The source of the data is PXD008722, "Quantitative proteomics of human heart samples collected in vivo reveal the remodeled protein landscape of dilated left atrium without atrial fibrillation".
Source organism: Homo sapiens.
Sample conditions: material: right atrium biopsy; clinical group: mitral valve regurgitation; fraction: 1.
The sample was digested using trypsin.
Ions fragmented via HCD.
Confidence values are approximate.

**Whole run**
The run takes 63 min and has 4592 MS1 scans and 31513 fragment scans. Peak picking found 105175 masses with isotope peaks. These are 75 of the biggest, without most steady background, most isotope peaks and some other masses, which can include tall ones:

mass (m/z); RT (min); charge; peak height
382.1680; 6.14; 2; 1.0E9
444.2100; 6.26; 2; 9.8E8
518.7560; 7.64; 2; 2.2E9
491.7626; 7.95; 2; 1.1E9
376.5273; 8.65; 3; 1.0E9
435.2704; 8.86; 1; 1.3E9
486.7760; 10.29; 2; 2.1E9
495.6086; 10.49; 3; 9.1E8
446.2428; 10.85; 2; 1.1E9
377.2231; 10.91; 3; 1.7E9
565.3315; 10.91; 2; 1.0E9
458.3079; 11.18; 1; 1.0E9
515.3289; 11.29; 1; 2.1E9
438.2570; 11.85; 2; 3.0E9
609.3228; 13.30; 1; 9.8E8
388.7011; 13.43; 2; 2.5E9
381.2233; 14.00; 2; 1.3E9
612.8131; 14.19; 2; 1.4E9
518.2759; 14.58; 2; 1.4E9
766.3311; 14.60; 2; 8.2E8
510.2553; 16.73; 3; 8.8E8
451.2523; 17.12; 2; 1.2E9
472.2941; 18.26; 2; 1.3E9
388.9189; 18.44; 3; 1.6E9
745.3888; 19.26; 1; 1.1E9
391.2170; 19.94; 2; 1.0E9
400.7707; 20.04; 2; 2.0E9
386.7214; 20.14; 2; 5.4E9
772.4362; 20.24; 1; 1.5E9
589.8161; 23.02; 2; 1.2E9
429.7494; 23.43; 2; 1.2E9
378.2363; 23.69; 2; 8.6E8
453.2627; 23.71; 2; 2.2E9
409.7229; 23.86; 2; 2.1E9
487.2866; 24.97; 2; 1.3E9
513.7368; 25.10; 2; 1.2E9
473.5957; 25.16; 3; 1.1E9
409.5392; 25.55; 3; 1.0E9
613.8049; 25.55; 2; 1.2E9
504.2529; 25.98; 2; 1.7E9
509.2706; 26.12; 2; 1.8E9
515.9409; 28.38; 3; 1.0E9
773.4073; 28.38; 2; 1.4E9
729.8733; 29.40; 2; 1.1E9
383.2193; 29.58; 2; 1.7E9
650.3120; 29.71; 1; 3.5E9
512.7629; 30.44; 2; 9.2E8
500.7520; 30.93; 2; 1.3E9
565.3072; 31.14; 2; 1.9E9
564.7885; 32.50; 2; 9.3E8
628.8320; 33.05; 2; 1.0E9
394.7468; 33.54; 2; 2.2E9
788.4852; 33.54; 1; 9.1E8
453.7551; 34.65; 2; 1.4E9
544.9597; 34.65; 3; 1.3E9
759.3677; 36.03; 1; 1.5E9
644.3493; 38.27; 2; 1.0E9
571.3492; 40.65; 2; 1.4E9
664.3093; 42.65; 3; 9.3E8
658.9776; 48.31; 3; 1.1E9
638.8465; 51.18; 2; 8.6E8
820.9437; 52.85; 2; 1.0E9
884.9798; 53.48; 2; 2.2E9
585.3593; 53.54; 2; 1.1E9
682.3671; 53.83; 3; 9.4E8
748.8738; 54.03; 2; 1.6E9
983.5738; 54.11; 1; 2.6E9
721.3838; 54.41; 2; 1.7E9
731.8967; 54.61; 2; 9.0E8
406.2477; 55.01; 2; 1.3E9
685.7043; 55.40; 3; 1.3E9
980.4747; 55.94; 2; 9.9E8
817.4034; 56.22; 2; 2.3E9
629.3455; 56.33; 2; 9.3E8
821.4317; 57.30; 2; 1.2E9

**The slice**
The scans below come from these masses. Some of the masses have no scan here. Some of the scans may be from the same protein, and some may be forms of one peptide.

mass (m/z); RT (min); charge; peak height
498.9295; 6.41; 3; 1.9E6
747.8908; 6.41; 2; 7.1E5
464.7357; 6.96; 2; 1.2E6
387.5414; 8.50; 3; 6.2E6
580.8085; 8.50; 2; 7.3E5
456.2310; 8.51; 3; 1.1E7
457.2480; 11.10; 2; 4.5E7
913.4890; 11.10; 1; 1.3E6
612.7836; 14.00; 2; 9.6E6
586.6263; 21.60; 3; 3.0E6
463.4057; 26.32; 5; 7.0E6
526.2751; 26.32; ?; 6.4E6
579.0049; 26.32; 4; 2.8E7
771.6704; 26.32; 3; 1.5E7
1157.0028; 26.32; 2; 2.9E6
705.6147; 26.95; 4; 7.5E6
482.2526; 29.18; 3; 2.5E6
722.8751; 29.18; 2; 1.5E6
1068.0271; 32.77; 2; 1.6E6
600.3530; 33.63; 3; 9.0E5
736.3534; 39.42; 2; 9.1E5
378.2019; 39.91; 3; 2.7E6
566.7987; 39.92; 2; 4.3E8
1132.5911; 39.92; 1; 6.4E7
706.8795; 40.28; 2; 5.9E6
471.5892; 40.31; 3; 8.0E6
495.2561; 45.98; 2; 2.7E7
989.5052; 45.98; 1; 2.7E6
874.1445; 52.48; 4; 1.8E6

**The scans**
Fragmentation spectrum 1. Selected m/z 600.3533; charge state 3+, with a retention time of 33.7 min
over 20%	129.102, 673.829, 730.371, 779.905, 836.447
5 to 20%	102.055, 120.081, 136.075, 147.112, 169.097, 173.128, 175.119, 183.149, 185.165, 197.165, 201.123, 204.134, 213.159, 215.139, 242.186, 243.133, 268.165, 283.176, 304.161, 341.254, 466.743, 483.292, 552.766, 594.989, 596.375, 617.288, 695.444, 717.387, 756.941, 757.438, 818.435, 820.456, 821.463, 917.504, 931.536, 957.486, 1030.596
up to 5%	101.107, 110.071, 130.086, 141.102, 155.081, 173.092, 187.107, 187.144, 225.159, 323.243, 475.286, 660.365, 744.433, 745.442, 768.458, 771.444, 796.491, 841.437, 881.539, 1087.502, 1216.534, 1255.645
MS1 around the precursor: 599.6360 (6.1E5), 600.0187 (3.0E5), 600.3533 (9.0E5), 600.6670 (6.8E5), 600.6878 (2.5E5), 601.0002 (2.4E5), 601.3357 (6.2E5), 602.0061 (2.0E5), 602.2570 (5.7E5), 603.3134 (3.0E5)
Peptide: not identified

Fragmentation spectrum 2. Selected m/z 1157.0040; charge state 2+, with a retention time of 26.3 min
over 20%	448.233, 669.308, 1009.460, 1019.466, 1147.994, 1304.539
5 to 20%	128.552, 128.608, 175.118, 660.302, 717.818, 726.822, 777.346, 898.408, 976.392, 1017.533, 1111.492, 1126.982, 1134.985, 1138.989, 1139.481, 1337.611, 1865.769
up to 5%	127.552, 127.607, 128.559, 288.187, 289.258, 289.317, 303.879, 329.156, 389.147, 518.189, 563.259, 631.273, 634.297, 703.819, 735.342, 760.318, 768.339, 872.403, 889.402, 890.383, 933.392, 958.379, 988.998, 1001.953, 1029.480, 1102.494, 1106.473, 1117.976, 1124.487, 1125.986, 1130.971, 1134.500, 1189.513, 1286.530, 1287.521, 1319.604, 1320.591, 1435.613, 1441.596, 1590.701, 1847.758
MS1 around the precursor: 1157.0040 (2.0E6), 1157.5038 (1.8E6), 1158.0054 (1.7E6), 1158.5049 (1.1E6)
Peptide: C[Carbamidomethyl]DLELETN[Deamidated]GRDHHTADLC[Carbamidomethyl]R
Assignment confidence: confident, 99%
Source protein: Protein-glutamine gamma-glutamyltransferase 2 (TGM2, P21980)
Fragment matches: y1 at 175.118; y3 at 448.233; y4 at 563.259; y5 at 634.297; y6 at 735.342; y7 at 872.403; y8 at 1009.460; y9 at 1124.487; y11 at 1337.611; y11²⁺ at 669.308; y12²⁺ at 726.822; y13²⁺ at 777.346; y15²⁺ at 898.408; y17²⁺ at 1019.466; b3 at 389.147; b4 at 518.189; b5 at 631.273; b6 at 760.318; b8 at 976.392; b10 at 1189.513; b11 at 1304.539; b12 at 1441.596; b16 at 1865.769; b16²⁺ at 933.392; y9-H2O at 1106.473; y11-H2O at 1319.604; y11-NH3 at 1320.591; y11-H2O²⁺ at 660.302; y12-NH3 at 1435.613; y12-H2O²⁺ at 717.818; y13-H2O²⁺ at 768.339; y15-H2O²⁺ at 889.402; b8-H2O at 958.379; b11-H2O at 1286.530; b11-NH3 at 1287.521; b16-H2O at 1847.758; prec-H2O²⁺ at 1147.994; internal N[Deamidated]GR at 329.156

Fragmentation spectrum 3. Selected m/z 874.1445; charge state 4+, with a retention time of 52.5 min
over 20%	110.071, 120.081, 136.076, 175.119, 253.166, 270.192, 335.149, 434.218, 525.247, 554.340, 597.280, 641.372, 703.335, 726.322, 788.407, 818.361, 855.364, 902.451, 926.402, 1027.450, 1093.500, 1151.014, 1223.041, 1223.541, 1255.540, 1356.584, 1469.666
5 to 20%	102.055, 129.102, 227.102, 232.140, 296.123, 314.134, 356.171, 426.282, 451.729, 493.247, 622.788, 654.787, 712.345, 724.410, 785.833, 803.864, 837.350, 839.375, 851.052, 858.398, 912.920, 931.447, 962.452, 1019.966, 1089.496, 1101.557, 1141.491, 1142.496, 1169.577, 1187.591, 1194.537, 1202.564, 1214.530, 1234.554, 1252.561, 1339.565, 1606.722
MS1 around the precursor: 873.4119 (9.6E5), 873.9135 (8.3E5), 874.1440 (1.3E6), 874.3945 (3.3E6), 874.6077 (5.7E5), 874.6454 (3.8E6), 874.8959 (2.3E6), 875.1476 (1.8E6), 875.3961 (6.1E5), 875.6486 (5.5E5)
Peptide: IRVGQSM[Oxidation]NM[Oxidation]GSDFDVFAHITNNTAEEYVC[Carbamidomethyl]R
Assignment confidence: confident, 99%
Source protein: Protein-glutamine gamma-glutamyltransferase 2 (TGM2, P21980)
Fragment matches: y1 at 175.119; y2 at 335.149; y3 at 434.218; y4 at 597.280; y5 at 726.322; y6 at 855.364; y7 at 926.402; y8 at 1027.450; y9 at 1141.491; y10 at 1255.540; y11 at 1356.584; y12 at 1469.666; y13 at 1606.722; y13²⁺ at 803.864; y15²⁺ at 912.920; y16²⁺ at 962.452; y17²⁺ at 1019.966; y18²⁺ at 1093.500; y19²⁺ at 1151.014; y20²⁺ at 1194.537; y21²⁺ at 1223.041; b2 at 270.192; b4 at 426.282; b5 at 554.340; b6 at 641.372; b7 at 788.407; b8 at 902.451; b8²⁺ at 451.729; b9²⁺ at 525.247; b12²⁺ at 654.787; b14²⁺ at 785.833; y6-H2O at 837.350; y11-NH3 at 1339.565; y19-NH3²⁺ at 1142.496; y21-NH3²⁺ at 1214.530; b2-NH3 at 253.166; b7-CH4SO at 724.410; internal FAH at 356.171; imm E at 102.055; imm H at 110.071; imm F at 120.081; imm Y at 136.076; y21²⁺ M+1 at 1223.541

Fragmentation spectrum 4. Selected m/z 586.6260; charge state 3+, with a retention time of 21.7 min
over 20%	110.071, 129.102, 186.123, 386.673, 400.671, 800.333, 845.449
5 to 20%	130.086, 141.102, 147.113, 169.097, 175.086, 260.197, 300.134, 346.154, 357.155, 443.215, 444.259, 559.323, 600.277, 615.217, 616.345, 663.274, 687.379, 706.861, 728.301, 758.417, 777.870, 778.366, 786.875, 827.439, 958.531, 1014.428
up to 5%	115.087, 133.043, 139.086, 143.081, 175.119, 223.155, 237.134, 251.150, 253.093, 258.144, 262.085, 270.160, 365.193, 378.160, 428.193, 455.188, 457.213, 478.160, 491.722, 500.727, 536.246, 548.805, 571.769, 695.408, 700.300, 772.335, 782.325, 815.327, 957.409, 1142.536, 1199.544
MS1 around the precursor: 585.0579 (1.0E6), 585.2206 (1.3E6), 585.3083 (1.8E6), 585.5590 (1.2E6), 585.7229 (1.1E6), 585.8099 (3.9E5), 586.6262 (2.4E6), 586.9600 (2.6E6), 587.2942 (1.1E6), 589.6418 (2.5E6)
Peptide: GKC[Carbamidomethyl]TTDHISAAGPW[Oxidation]LK
Assignment confidence: leaning, 65%
Competing matches: GKC[Carbamidomethyl]TTDHISAAGP[Oxidation]WLK (doubtful, 5%); none of these (doubtful, 30%)
The peaks do not settle the modification site.
Source protein: Aconitate hydratase, mitochondrial (ACO2, Q99798), if the peptide is right
Fragment matches, assuming the first: y1 at 147.113; y2 at 260.197; y4 at 559.323; y5 at 616.345; y6 at 687.379; y7 at 758.417; y8 at 845.449; y9 at 958.531; y13²⁺ at 706.861; y14²⁺ at 786.875; b2 at 186.123; b3 at 346.154; b6 at 663.274; b7 at 800.333; b7²⁺ at 400.671; b8²⁺ at 457.213; b9²⁺ at 500.727; b10²⁺ at 536.246; b11²⁺ at 571.769; b12 at 1199.544; b12²⁺ at 600.277; y1-H2O at 129.102; y1-NH3 at 130.086; y3-H2O at 444.259; y8-H2O at 827.439; y14-H2O²⁺ at 777.870; y14-NH3²⁺ at 778.366; b2-NH3 at 169.097; b7-H2O at 782.325; b9-H2O²⁺ at 491.722; a7 at 772.335; internal AA-CO at 115.087; internal AA at 143.081; internal HI-CO at 223.155; internal HI at 251.150; internal DH at 253.093; internal C[Carbamidomethyl]T at 262.085; internal PW[Oxidation] at 300.134; internal GPW[Oxidation] at 357.155; internal AGPW[Oxidation] at 428.193; internal TTDH at 455.188; internal C[Carbamidomethyl]TTD at 478.160; imm H at 110.071; imm C(cam) at 133.043

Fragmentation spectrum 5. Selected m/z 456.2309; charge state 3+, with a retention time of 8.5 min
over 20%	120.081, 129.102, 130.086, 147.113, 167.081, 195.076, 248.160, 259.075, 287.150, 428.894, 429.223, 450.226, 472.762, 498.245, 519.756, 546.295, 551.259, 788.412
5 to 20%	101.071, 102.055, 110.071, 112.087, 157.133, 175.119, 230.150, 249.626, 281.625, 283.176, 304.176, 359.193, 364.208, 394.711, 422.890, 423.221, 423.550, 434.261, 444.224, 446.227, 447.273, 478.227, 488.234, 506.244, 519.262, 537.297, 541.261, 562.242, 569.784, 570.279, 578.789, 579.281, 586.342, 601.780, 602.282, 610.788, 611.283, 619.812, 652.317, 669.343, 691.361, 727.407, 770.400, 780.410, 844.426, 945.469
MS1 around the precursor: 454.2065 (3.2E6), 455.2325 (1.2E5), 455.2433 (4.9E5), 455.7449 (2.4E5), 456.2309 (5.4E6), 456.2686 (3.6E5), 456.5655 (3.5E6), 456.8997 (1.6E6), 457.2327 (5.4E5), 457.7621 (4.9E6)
Peptide: QM[Oxidation]FRPGKEETK
Assignment confidence: confident, 99%
Source protein: Synaptopodin 2-like protein (SYNPO2L, Q9H987)
Fragment matches: y1 at 147.113; y2 at 248.160; y4 at 506.244; y6 at 691.361; y7 at 788.412; y7²⁺ at 394.711; y8²⁺ at 472.762; y9²⁺ at 546.295; y10²⁺ at 619.812; b10²⁺ at 610.788; y1-H2O at 129.102; y1-NH3 at 130.086; y2-H2O at 230.150; y3-H2O at 359.193; y4-H2O at 488.234; y7-H2O at 770.400; b2-NH3 at 259.075; b4-NH3 at 562.242; b4-NH3²⁺ at 281.625; b6-CH4SO at 669.343; b9-H2O²⁺ at 551.259; b10-H2O²⁺ at 601.780; a1 at 101.071; prec-H2O³⁺ at 450.226; internal PGK at 283.176; internal FR at 304.176; internal PGKEE at 541.261; imm E at 102.055; imm R-NH3 at 112.087; imm F at 120.081; b10-H2O²⁺ M+1 at 602.282

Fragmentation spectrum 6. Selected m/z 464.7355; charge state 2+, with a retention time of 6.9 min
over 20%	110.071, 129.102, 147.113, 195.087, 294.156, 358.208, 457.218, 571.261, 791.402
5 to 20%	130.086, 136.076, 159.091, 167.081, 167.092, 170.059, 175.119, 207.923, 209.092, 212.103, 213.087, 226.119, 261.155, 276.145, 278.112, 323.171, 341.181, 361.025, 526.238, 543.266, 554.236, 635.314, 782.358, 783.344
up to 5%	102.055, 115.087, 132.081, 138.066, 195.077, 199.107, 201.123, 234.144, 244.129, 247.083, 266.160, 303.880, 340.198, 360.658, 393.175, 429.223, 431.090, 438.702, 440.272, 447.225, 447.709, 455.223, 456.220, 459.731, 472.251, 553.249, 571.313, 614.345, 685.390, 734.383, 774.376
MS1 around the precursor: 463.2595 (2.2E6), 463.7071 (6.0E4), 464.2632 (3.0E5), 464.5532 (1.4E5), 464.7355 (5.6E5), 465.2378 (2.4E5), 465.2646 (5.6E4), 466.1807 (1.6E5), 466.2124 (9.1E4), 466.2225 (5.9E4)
Peptide: HGVYNPNK
Assignment confidence: confident, 99%
Source protein: Malate dehydrogenase, mitochondrial (MDH2, P40926)
Fragment matches: y1 at 147.113; y2 at 261.155; y3 at 358.208; y4 at 472.251; y5 at 635.314; y6 at 734.383; y7 at 791.402; b2 at 195.087; b3 at 294.156; b4 at 457.218; b5 at 571.261; b7 at 782.358; y1-H2O at 129.102; y1-NH3 at 130.086; y2-NH3 at 244.129; y3-H2O at 340.198; y3-NH3 at 341.181; y4-NH3 at 455.223; y7-NH3 at 774.376; b3-H2O at 276.145; b5-H2O at 553.249; b5-NH3 at 554.236; a2 at 167.092; a3 at 266.160; a4 at 429.223; a5 at 543.266; prec-NH3²⁺ at 456.220; internal NP at 212.103; internal YN at 278.112; imm H at 110.071; imm Y at 136.076

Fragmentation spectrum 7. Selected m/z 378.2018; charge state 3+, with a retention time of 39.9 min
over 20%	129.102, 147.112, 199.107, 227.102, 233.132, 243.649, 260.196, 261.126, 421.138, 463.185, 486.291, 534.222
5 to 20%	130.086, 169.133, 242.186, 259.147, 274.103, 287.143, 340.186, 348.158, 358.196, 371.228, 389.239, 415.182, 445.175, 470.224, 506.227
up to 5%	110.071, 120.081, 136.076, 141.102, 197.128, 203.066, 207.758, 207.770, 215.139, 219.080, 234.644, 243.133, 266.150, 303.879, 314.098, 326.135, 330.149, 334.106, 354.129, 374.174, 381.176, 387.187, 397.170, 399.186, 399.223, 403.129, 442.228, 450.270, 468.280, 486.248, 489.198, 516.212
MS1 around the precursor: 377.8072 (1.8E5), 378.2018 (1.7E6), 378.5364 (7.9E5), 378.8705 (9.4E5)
Peptide: M[Oxidation]ISDAIPELK
Assignment confidence: confident, 99%
Source protein: Malate dehydrogenase, mitochondrial (MDH2, P40926)
Fragment matches: y1 at 147.112; y2 at 260.196; y3 at 389.239; y4 at 486.291; y4²⁺ at 243.649; b2 at 261.126; b3 at 348.158; b4 at 463.185; b5 at 534.222; y1-H2O at 129.102; y1-NH3 at 130.086; y2-H2O at 242.186; y3-H2O at 371.228; y4-H2O at 468.280; y4-H2O²⁺ at 234.644; b2-CH4SO at 197.128; b3-H2O at 330.149; b4-CH4SO at 399.186; b4-H2O at 445.175; b5-CH4SO at 470.224; b5-H2O at 516.212; a2 at 233.132; a5 at 506.227; internal PE-CO at 199.107; internal SD at 203.066; internal EL-CO at 215.139; internal PE at 227.102; internal EL at 243.133; internal SDA at 274.103; internal IPE at 340.186; internal ISDA at 387.187

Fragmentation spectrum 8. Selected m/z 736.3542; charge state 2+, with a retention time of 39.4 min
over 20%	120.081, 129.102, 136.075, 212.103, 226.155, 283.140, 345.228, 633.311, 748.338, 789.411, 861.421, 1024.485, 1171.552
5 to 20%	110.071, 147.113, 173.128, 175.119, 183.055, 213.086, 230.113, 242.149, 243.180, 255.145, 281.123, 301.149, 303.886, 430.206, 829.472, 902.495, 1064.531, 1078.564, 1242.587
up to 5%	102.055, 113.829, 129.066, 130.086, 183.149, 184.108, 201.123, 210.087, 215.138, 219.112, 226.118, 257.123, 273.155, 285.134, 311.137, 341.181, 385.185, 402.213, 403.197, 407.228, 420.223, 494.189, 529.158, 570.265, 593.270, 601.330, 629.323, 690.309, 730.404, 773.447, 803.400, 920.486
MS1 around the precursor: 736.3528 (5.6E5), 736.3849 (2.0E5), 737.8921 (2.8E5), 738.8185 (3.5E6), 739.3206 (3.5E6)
Peptide: AGTAFYIDQC[Carbamidomethyl]AVR
Assignment confidence: confident, 99%
Source protein: von Willebrand factor A domain-containing protein 8 (VWA8, A3KMH1)
Fragment matches: y1 at 175.119; y5 at 633.311; y6 at 748.338; y7 at 861.421; y8 at 1024.485; y9 at 1171.552; y10 at 1242.587; b2 at 129.066; b3 at 230.113; b4 at 301.149; b3-H2O at 212.103; b4-H2O at 283.140; b5-H2O at 430.206; b6-H2O at 593.270; a4 at 273.155; internal AF at 219.112; internal FY at 311.137; imm F at 120.081; imm Y at 136.075

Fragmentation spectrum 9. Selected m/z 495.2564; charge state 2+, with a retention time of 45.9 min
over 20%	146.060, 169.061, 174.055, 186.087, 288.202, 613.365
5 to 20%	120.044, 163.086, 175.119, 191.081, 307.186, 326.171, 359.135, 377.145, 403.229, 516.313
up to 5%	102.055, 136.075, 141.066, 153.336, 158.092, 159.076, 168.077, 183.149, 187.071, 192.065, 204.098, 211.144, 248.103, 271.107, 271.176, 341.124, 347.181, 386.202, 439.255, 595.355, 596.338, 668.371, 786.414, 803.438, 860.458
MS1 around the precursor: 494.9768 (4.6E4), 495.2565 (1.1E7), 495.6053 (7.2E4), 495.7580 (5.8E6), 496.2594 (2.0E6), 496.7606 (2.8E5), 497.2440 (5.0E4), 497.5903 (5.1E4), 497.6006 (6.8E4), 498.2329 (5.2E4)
Peptide: EGW[Trp->Kynurenin]PLDIR
Assignment confidence: fairly confident, 90%
Source protein: Aconitate hydratase, mitochondrial (ACO2, Q99798)
Fragment matches: y1 at 175.119; y2 at 288.202; y3 at 403.229; y4 at 516.313; y5 at 613.365; y5²⁺ at 307.186; y6 at 803.438; y7 at 860.458; b2 at 187.071; b3 at 377.145; y1-NH3 at 158.092; y2-NH3 at 271.176; y3-NH3 at 386.202; y5-H2O at 595.355; y5-NH3 at 596.338; y6-NH3 at 786.414; b2-H2O at 169.061; b3-H2O at 359.135; a1 at 102.055; a2 at 159.076; internal PL-CO at 183.149; internal PL at 211.144; internal GW[Trp->Kynurenin] at 248.103; internal PLD at 326.171; internal PLDI at 439.255

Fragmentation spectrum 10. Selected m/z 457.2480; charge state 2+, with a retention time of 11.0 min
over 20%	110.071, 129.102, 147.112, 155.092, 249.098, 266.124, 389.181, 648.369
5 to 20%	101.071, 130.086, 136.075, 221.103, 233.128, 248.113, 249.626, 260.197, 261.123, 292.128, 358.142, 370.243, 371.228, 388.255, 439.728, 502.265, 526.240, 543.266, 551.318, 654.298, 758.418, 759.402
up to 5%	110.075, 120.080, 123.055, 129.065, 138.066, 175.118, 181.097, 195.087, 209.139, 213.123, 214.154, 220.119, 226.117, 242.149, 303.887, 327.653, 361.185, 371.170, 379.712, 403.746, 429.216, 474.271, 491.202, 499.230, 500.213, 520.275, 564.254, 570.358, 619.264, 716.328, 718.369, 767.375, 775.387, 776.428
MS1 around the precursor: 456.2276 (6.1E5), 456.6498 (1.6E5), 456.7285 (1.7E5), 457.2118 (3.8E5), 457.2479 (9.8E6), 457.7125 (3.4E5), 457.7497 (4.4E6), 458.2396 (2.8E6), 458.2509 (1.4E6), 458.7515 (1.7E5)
Peptide: HQPYQLK
Assignment confidence: confident, 99%
Source protein: Synaptopodin 2-like protein (SYNPO2L, Q9H987)
Fragment matches: y1 at 147.112; y2 at 260.197; y3 at 388.255; y4 at 551.318; y5 at 648.369; y6 at 776.428; b2 at 266.124; b4 at 526.240; b5 at 654.298; b5²⁺ at 327.653; b6 at 767.375; y1-H2O at 129.102; y1-NH3 at 130.086; y3-H2O at 370.243; y3-NH3 at 371.228; y6-NH3 at 759.402; b2-H2O at 248.113; b2-NH3 at 249.098; internal QL-CO at 214.154; internal QP at 226.117; internal PY-CO at 233.128; internal QL at 242.149; internal PY at 261.123; internal YQ at 292.128; internal QPY at 389.181; internal PYQL at 502.265; imm Q at 101.071; imm H at 110.071; imm Y at 136.075

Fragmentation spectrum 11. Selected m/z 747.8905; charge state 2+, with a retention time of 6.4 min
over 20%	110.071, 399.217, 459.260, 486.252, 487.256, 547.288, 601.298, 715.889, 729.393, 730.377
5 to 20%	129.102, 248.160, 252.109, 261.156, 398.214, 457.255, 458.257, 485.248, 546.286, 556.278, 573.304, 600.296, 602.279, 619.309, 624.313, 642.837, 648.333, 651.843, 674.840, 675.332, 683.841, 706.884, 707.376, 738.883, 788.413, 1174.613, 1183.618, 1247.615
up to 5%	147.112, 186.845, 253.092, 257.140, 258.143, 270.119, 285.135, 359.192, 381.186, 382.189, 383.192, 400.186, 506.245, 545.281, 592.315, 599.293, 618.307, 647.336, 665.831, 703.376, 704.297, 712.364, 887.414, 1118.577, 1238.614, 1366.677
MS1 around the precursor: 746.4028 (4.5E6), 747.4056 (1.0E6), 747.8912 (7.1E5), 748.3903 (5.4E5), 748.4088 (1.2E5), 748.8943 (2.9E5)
Compared with scan 5, this peptide measures about 128.10 Da heavier. Recurring here: scan 5's y1, y2, y4 and y7. Shifted by that mass, divided by the ion's charge: that scan's b10²⁺ to 674.840 (b11²⁺ here).
Peptide: KQM[Oxidation]FRPGKEETK
Assignment confidence: confident, 99%
Source protein: Synaptopodin 2-like protein (SYNPO2L, Q9H987)
Fragment matches: y1 at 147.112; y2 at 248.160; y4 at 506.245; y7 at 788.413; y10 at 1238.614; y11 at 1366.677; y11²⁺ at 683.841; b9 at 1118.577; b10 at 1247.615; b10²⁺ at 624.313; b11²⁺ at 674.840; y1-H2O at 129.102; y3-H2O at 359.192; y10-CH4SO at 1174.613; y11-CH4SO²⁺ at 651.843; y11-NH3²⁺ at 675.332; b10-CH4SO at 1183.618; b11-H2O²⁺ at 665.831; prec-CH4SO²⁺ at 715.889; prec-H2O²⁺ at 738.883

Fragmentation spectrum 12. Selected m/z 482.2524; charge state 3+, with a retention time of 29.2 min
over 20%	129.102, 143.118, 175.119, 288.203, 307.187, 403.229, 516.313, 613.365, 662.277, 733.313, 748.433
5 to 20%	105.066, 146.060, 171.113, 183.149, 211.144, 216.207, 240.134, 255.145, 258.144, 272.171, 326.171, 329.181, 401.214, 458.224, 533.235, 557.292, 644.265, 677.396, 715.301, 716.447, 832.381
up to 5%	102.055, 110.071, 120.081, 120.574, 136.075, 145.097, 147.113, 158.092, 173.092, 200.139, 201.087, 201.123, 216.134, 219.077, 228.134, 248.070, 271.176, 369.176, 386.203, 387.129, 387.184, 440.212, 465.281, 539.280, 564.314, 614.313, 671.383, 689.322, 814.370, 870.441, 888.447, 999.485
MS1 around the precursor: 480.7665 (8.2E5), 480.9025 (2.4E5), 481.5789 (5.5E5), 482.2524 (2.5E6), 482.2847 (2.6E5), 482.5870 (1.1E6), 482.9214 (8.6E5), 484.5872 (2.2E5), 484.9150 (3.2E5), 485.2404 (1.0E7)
Relative to scan 9, the neutral mass is about 455.24 Da heavier. Recurring here: scan 9's y1, y2, y3, y4, y5 and y5²⁺. Shifted by that mass: scan 9's b3 to 832.381 (b7 here).
Peptide: VAEKEGW[Dioxidation]PLDIR
Assignment confidence: fairly confident, 90%
Source protein: Aconitate hydratase, mitochondrial (ACO2, Q99798)
Fragment matches: y1 at 175.119; y2 at 288.203; y3 at 403.229; y4 at 516.313; y5 at 613.365; y5²⁺ at 307.187; y7 at 888.447; b2 at 171.113; b5 at 557.292; b6 at 614.313; b7 at 832.381; y1-NH3 at 158.092; y2-NH3 at 271.176; y3-NH3 at 386.203; y7-H2O at 870.441; y8-H2O at 999.485; b5-H2O at 539.280; b7-H2O at 814.370; a2 at 143.118; internal AE-CO at 173.092; internal PL-CO at 183.149; internal AE at 201.087; internal PL at 211.144; internal EK-H2O at 240.134; internal EK at 258.144; internal PLD at 326.171; internal AEK at 329.181; internal EKE-H2O at 369.176; internal EKE at 387.184; internal AEKE at 458.224; internal KEGW[Dioxidation] at 533.235; imm E at 102.055

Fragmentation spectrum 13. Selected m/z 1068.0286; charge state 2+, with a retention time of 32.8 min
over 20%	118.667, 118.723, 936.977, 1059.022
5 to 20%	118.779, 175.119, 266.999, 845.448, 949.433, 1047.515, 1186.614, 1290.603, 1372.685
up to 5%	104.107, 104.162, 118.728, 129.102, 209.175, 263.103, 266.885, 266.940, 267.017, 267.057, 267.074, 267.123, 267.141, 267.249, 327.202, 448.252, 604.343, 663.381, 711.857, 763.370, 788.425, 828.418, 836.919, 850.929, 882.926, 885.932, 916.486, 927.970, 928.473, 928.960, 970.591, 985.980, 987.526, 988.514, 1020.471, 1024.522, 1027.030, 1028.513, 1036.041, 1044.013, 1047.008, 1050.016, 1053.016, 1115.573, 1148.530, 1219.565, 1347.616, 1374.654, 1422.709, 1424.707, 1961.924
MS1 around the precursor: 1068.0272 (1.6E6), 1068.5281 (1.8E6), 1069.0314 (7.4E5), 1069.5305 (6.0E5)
Peptide: FDLSGSRGEAQAAGPSGVSVSR
Assignment confidence: confident, 99%
Source protein: Kelch repeat and BTB domain-containing protein 11 (KBTBD11, O94819)
Fragment matches: y1 at 175.119; y4 at 448.252; y6 at 604.343; y8 at 788.425; y9 at 845.448; y10 at 916.486; y11 at 987.526; y12 at 1115.573; y13 at 1186.614; y15 at 1372.685; y18²⁺ at 836.919; y20²⁺ at 936.977; b2 at 263.103; b7 at 763.370; b9 at 949.433; b10 at 1020.471; b11 at 1148.530; b12 at 1219.565; b13 at 1290.603; b14 at 1347.616; y9-NH3 at 828.418; y20-H2O²⁺ at 927.970; y20-NH3²⁺ at 928.473; y21-NH3²⁺ at 985.980; prec-H2O²⁺ at 1059.022

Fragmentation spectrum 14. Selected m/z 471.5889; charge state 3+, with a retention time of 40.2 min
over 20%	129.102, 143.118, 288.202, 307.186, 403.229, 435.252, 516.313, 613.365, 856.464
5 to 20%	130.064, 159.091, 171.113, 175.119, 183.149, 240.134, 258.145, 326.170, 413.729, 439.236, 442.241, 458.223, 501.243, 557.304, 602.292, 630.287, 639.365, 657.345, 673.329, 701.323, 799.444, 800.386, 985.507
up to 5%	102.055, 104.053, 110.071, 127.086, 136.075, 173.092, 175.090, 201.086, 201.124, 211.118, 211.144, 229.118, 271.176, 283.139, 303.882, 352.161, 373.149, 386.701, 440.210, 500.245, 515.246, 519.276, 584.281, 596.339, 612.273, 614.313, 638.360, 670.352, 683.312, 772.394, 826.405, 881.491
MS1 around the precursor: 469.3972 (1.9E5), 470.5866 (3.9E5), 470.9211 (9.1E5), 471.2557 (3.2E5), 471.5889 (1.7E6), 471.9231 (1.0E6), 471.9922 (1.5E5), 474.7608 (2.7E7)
Against scan 12, the neutral mass is about 31.99 Da lighter. The peaks in common include scan 12's b2, b6, y1, y2, y3, y4, y5 and y5²⁺. Shifted by that mass: that scan's b7 to 800.386, y7 to 856.464.
Peptide: VAEKEGWPLDIR
Assignment confidence: confident, 99%
Source protein: Aconitate hydratase, mitochondrial (ACO2, Q99798)
Fragment matches: y1 at 175.119; y2 at 288.202; y3 at 403.229; y4 at 516.313; y5 at 613.365; y5²⁺ at 307.186; y6 at 799.444; y7 at 856.464; y8 at 985.507; y9²⁺ at 557.304; y11²⁺ at 657.345; b2 at 171.113; b6 at 614.313; b7 at 800.386; y2-NH3 at 271.176; y5-NH3 at 596.339; a2 at 143.118; a7 at 772.394; internal AE-CO at 173.092; internal PL-CO at 183.149; internal AE at 201.086; internal LD-CO at 201.124; internal PL at 211.144; internal LD at 229.118; internal EK-H2O at 240.134; internal EK at 258.145; internal PLD at 326.170; internal EGW at 373.149; internal AEKE at 458.223; internal KEGW at 501.243; imm E at 102.055; imm W at 159.091

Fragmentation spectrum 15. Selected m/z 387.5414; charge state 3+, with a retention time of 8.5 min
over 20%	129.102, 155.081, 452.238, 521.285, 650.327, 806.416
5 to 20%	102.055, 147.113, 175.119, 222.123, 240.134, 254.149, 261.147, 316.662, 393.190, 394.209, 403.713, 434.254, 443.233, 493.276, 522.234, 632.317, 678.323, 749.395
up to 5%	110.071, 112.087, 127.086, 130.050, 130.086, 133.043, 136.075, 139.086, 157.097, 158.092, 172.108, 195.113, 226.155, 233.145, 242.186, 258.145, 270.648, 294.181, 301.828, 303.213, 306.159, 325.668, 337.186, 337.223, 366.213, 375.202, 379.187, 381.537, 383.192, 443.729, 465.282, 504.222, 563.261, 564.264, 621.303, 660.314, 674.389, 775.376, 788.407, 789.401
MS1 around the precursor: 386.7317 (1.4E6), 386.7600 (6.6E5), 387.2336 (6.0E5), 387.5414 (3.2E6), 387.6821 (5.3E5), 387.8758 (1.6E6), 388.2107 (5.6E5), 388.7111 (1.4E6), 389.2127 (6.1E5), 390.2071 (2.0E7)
Peptide: EKPGVESMRK
Assignment confidence: confident, 99%
Source protein: Nck-associated protein 1 (NCKAP1, Q9Y2A7)
Fragment matches: y1 at 147.113; y2 at 303.213; y3 at 434.254; y4 at 521.285; y4²⁺ at 261.147; y5 at 650.327; y5²⁺ at 325.668; y6 at 749.395; y6²⁺ at 375.202; y7 at 806.416; y7²⁺ at 403.713; y8²⁺ at 452.238; y8³⁺ at 301.828; b2 at 258.145; y1-H2O at 129.102; y1-NH3 at 130.086; y5-H2O at 632.317; y5-H2O²⁺ at 316.662; y7-H2O at 788.407; y8-H2O²⁺ at 443.233; y8-NH3²⁺ at 443.729; b2-H2O at 240.134; b3-H2O at 337.186; b4-H2O at 394.209; b5-H2O at 493.276; a1 at 102.055; prec-H2O³⁺ at 381.537; internal PG-CO at 127.086; internal PG at 155.081; internal GV at 157.097; internal KP at 226.155; internal PGV at 254.149; internal PGVE at 383.192; internal ESMR at 504.222; imm R-NH3 at 112.087

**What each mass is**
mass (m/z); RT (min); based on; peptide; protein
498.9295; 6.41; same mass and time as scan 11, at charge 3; KQM[Oxidation]FRPGKEETK; SYNPO2L
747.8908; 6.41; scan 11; KQM[Oxidation]FRPGKEETK; SYNPO2L
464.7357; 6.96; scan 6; HGVYNPNK; MDH2
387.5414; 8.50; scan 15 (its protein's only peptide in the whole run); EKPGVESMRK; NCKAP1 (rests on one peptide)
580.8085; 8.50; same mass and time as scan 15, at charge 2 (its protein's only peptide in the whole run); EKPGVESMRK; NCKAP1 (rests on one peptide)
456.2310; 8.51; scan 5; QM[Oxidation]FRPGKEETK; SYNPO2L
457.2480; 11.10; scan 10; HQPYQLK; SYNPO2L
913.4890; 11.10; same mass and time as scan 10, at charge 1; HQPYQLK; SYNPO2L
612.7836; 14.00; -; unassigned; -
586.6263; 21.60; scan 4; GKC[Carbamidomethyl]TTDHISAAGPW[Oxidation]LK (uncertain); ACO2, if the peptide is right
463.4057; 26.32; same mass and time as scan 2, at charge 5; C[Carbamidomethyl]DLELETN[Deamidated]GRDHHTADLC[Carbamidomethyl]R; TGM2
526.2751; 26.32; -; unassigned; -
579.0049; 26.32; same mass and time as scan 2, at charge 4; C[Carbamidomethyl]DLELETN[Deamidated]GRDHHTADLC[Carbamidomethyl]R; TGM2
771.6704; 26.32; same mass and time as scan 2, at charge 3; C[Carbamidomethyl]DLELETN[Deamidated]GRDHHTADLC[Carbamidomethyl]R; TGM2
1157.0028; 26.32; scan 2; C[Carbamidomethyl]DLELETN[Deamidated]GRDHHTADLC[Carbamidomethyl]R; TGM2
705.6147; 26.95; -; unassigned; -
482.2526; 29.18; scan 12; VAEKEGW[Dioxidation]PLDIR; ACO2
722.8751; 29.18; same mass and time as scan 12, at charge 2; VAEKEGW[Dioxidation]PLDIR; ACO2
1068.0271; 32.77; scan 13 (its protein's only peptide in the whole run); FDLSGSRGEAQAAGPSGVSVSR; KBTBD11 (rests on one peptide)
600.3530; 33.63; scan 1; unassigned; -
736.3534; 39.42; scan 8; AGTAFYIDQC[Carbamidomethyl]AVR; VWA8
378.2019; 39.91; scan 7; M[Oxidation]ISDAIPELK; MDH2
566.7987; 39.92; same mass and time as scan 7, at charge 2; M[Oxidation]ISDAIPELK; MDH2
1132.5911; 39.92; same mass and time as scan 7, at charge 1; M[Oxidation]ISDAIPELK; MDH2
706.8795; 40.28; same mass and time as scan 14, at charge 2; VAEKEGWPLDIR; ACO2
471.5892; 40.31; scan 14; VAEKEGWPLDIR; ACO2
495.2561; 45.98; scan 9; EGW[Trp->Kynurenin]PLDIR; ACO2
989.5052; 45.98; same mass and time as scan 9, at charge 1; EGW[Trp->Kynurenin]PLDIR; ACO2
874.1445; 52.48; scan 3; IRVGQSM[Oxidation]NM[Oxidation]GSDFDVFAHITNNTAEEYVC[Carbamidomethyl]R; TGM2

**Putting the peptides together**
- Scans 2 and 3: 2 peptides of Protein-glutamine gamma-glutamyltransferase 2 (TGM2, P21980). These scans cover residues 10-28 and 477-506 of its 687 residues.
- Scans 5, 10 and 11: 3 peptides of Synaptopodin 2-like protein (SYNPO2L, Q9H987). These scans cover residues 634-645 and 852-858 of its 977 residues.
- Scans 6 and 7: 2 peptides of Malate dehydrogenase, mitochondrial (MDH2, P40926). These scans cover residues 158-165 and 315-324 of its 338 residues.
- Scans 9, 12 and 14: 2 peptides of Aconitate hydratase, mitochondrial (ACO2, Q99798). These scans cover residues 367-378 of its 780 residues. Scan 4 may belong here too.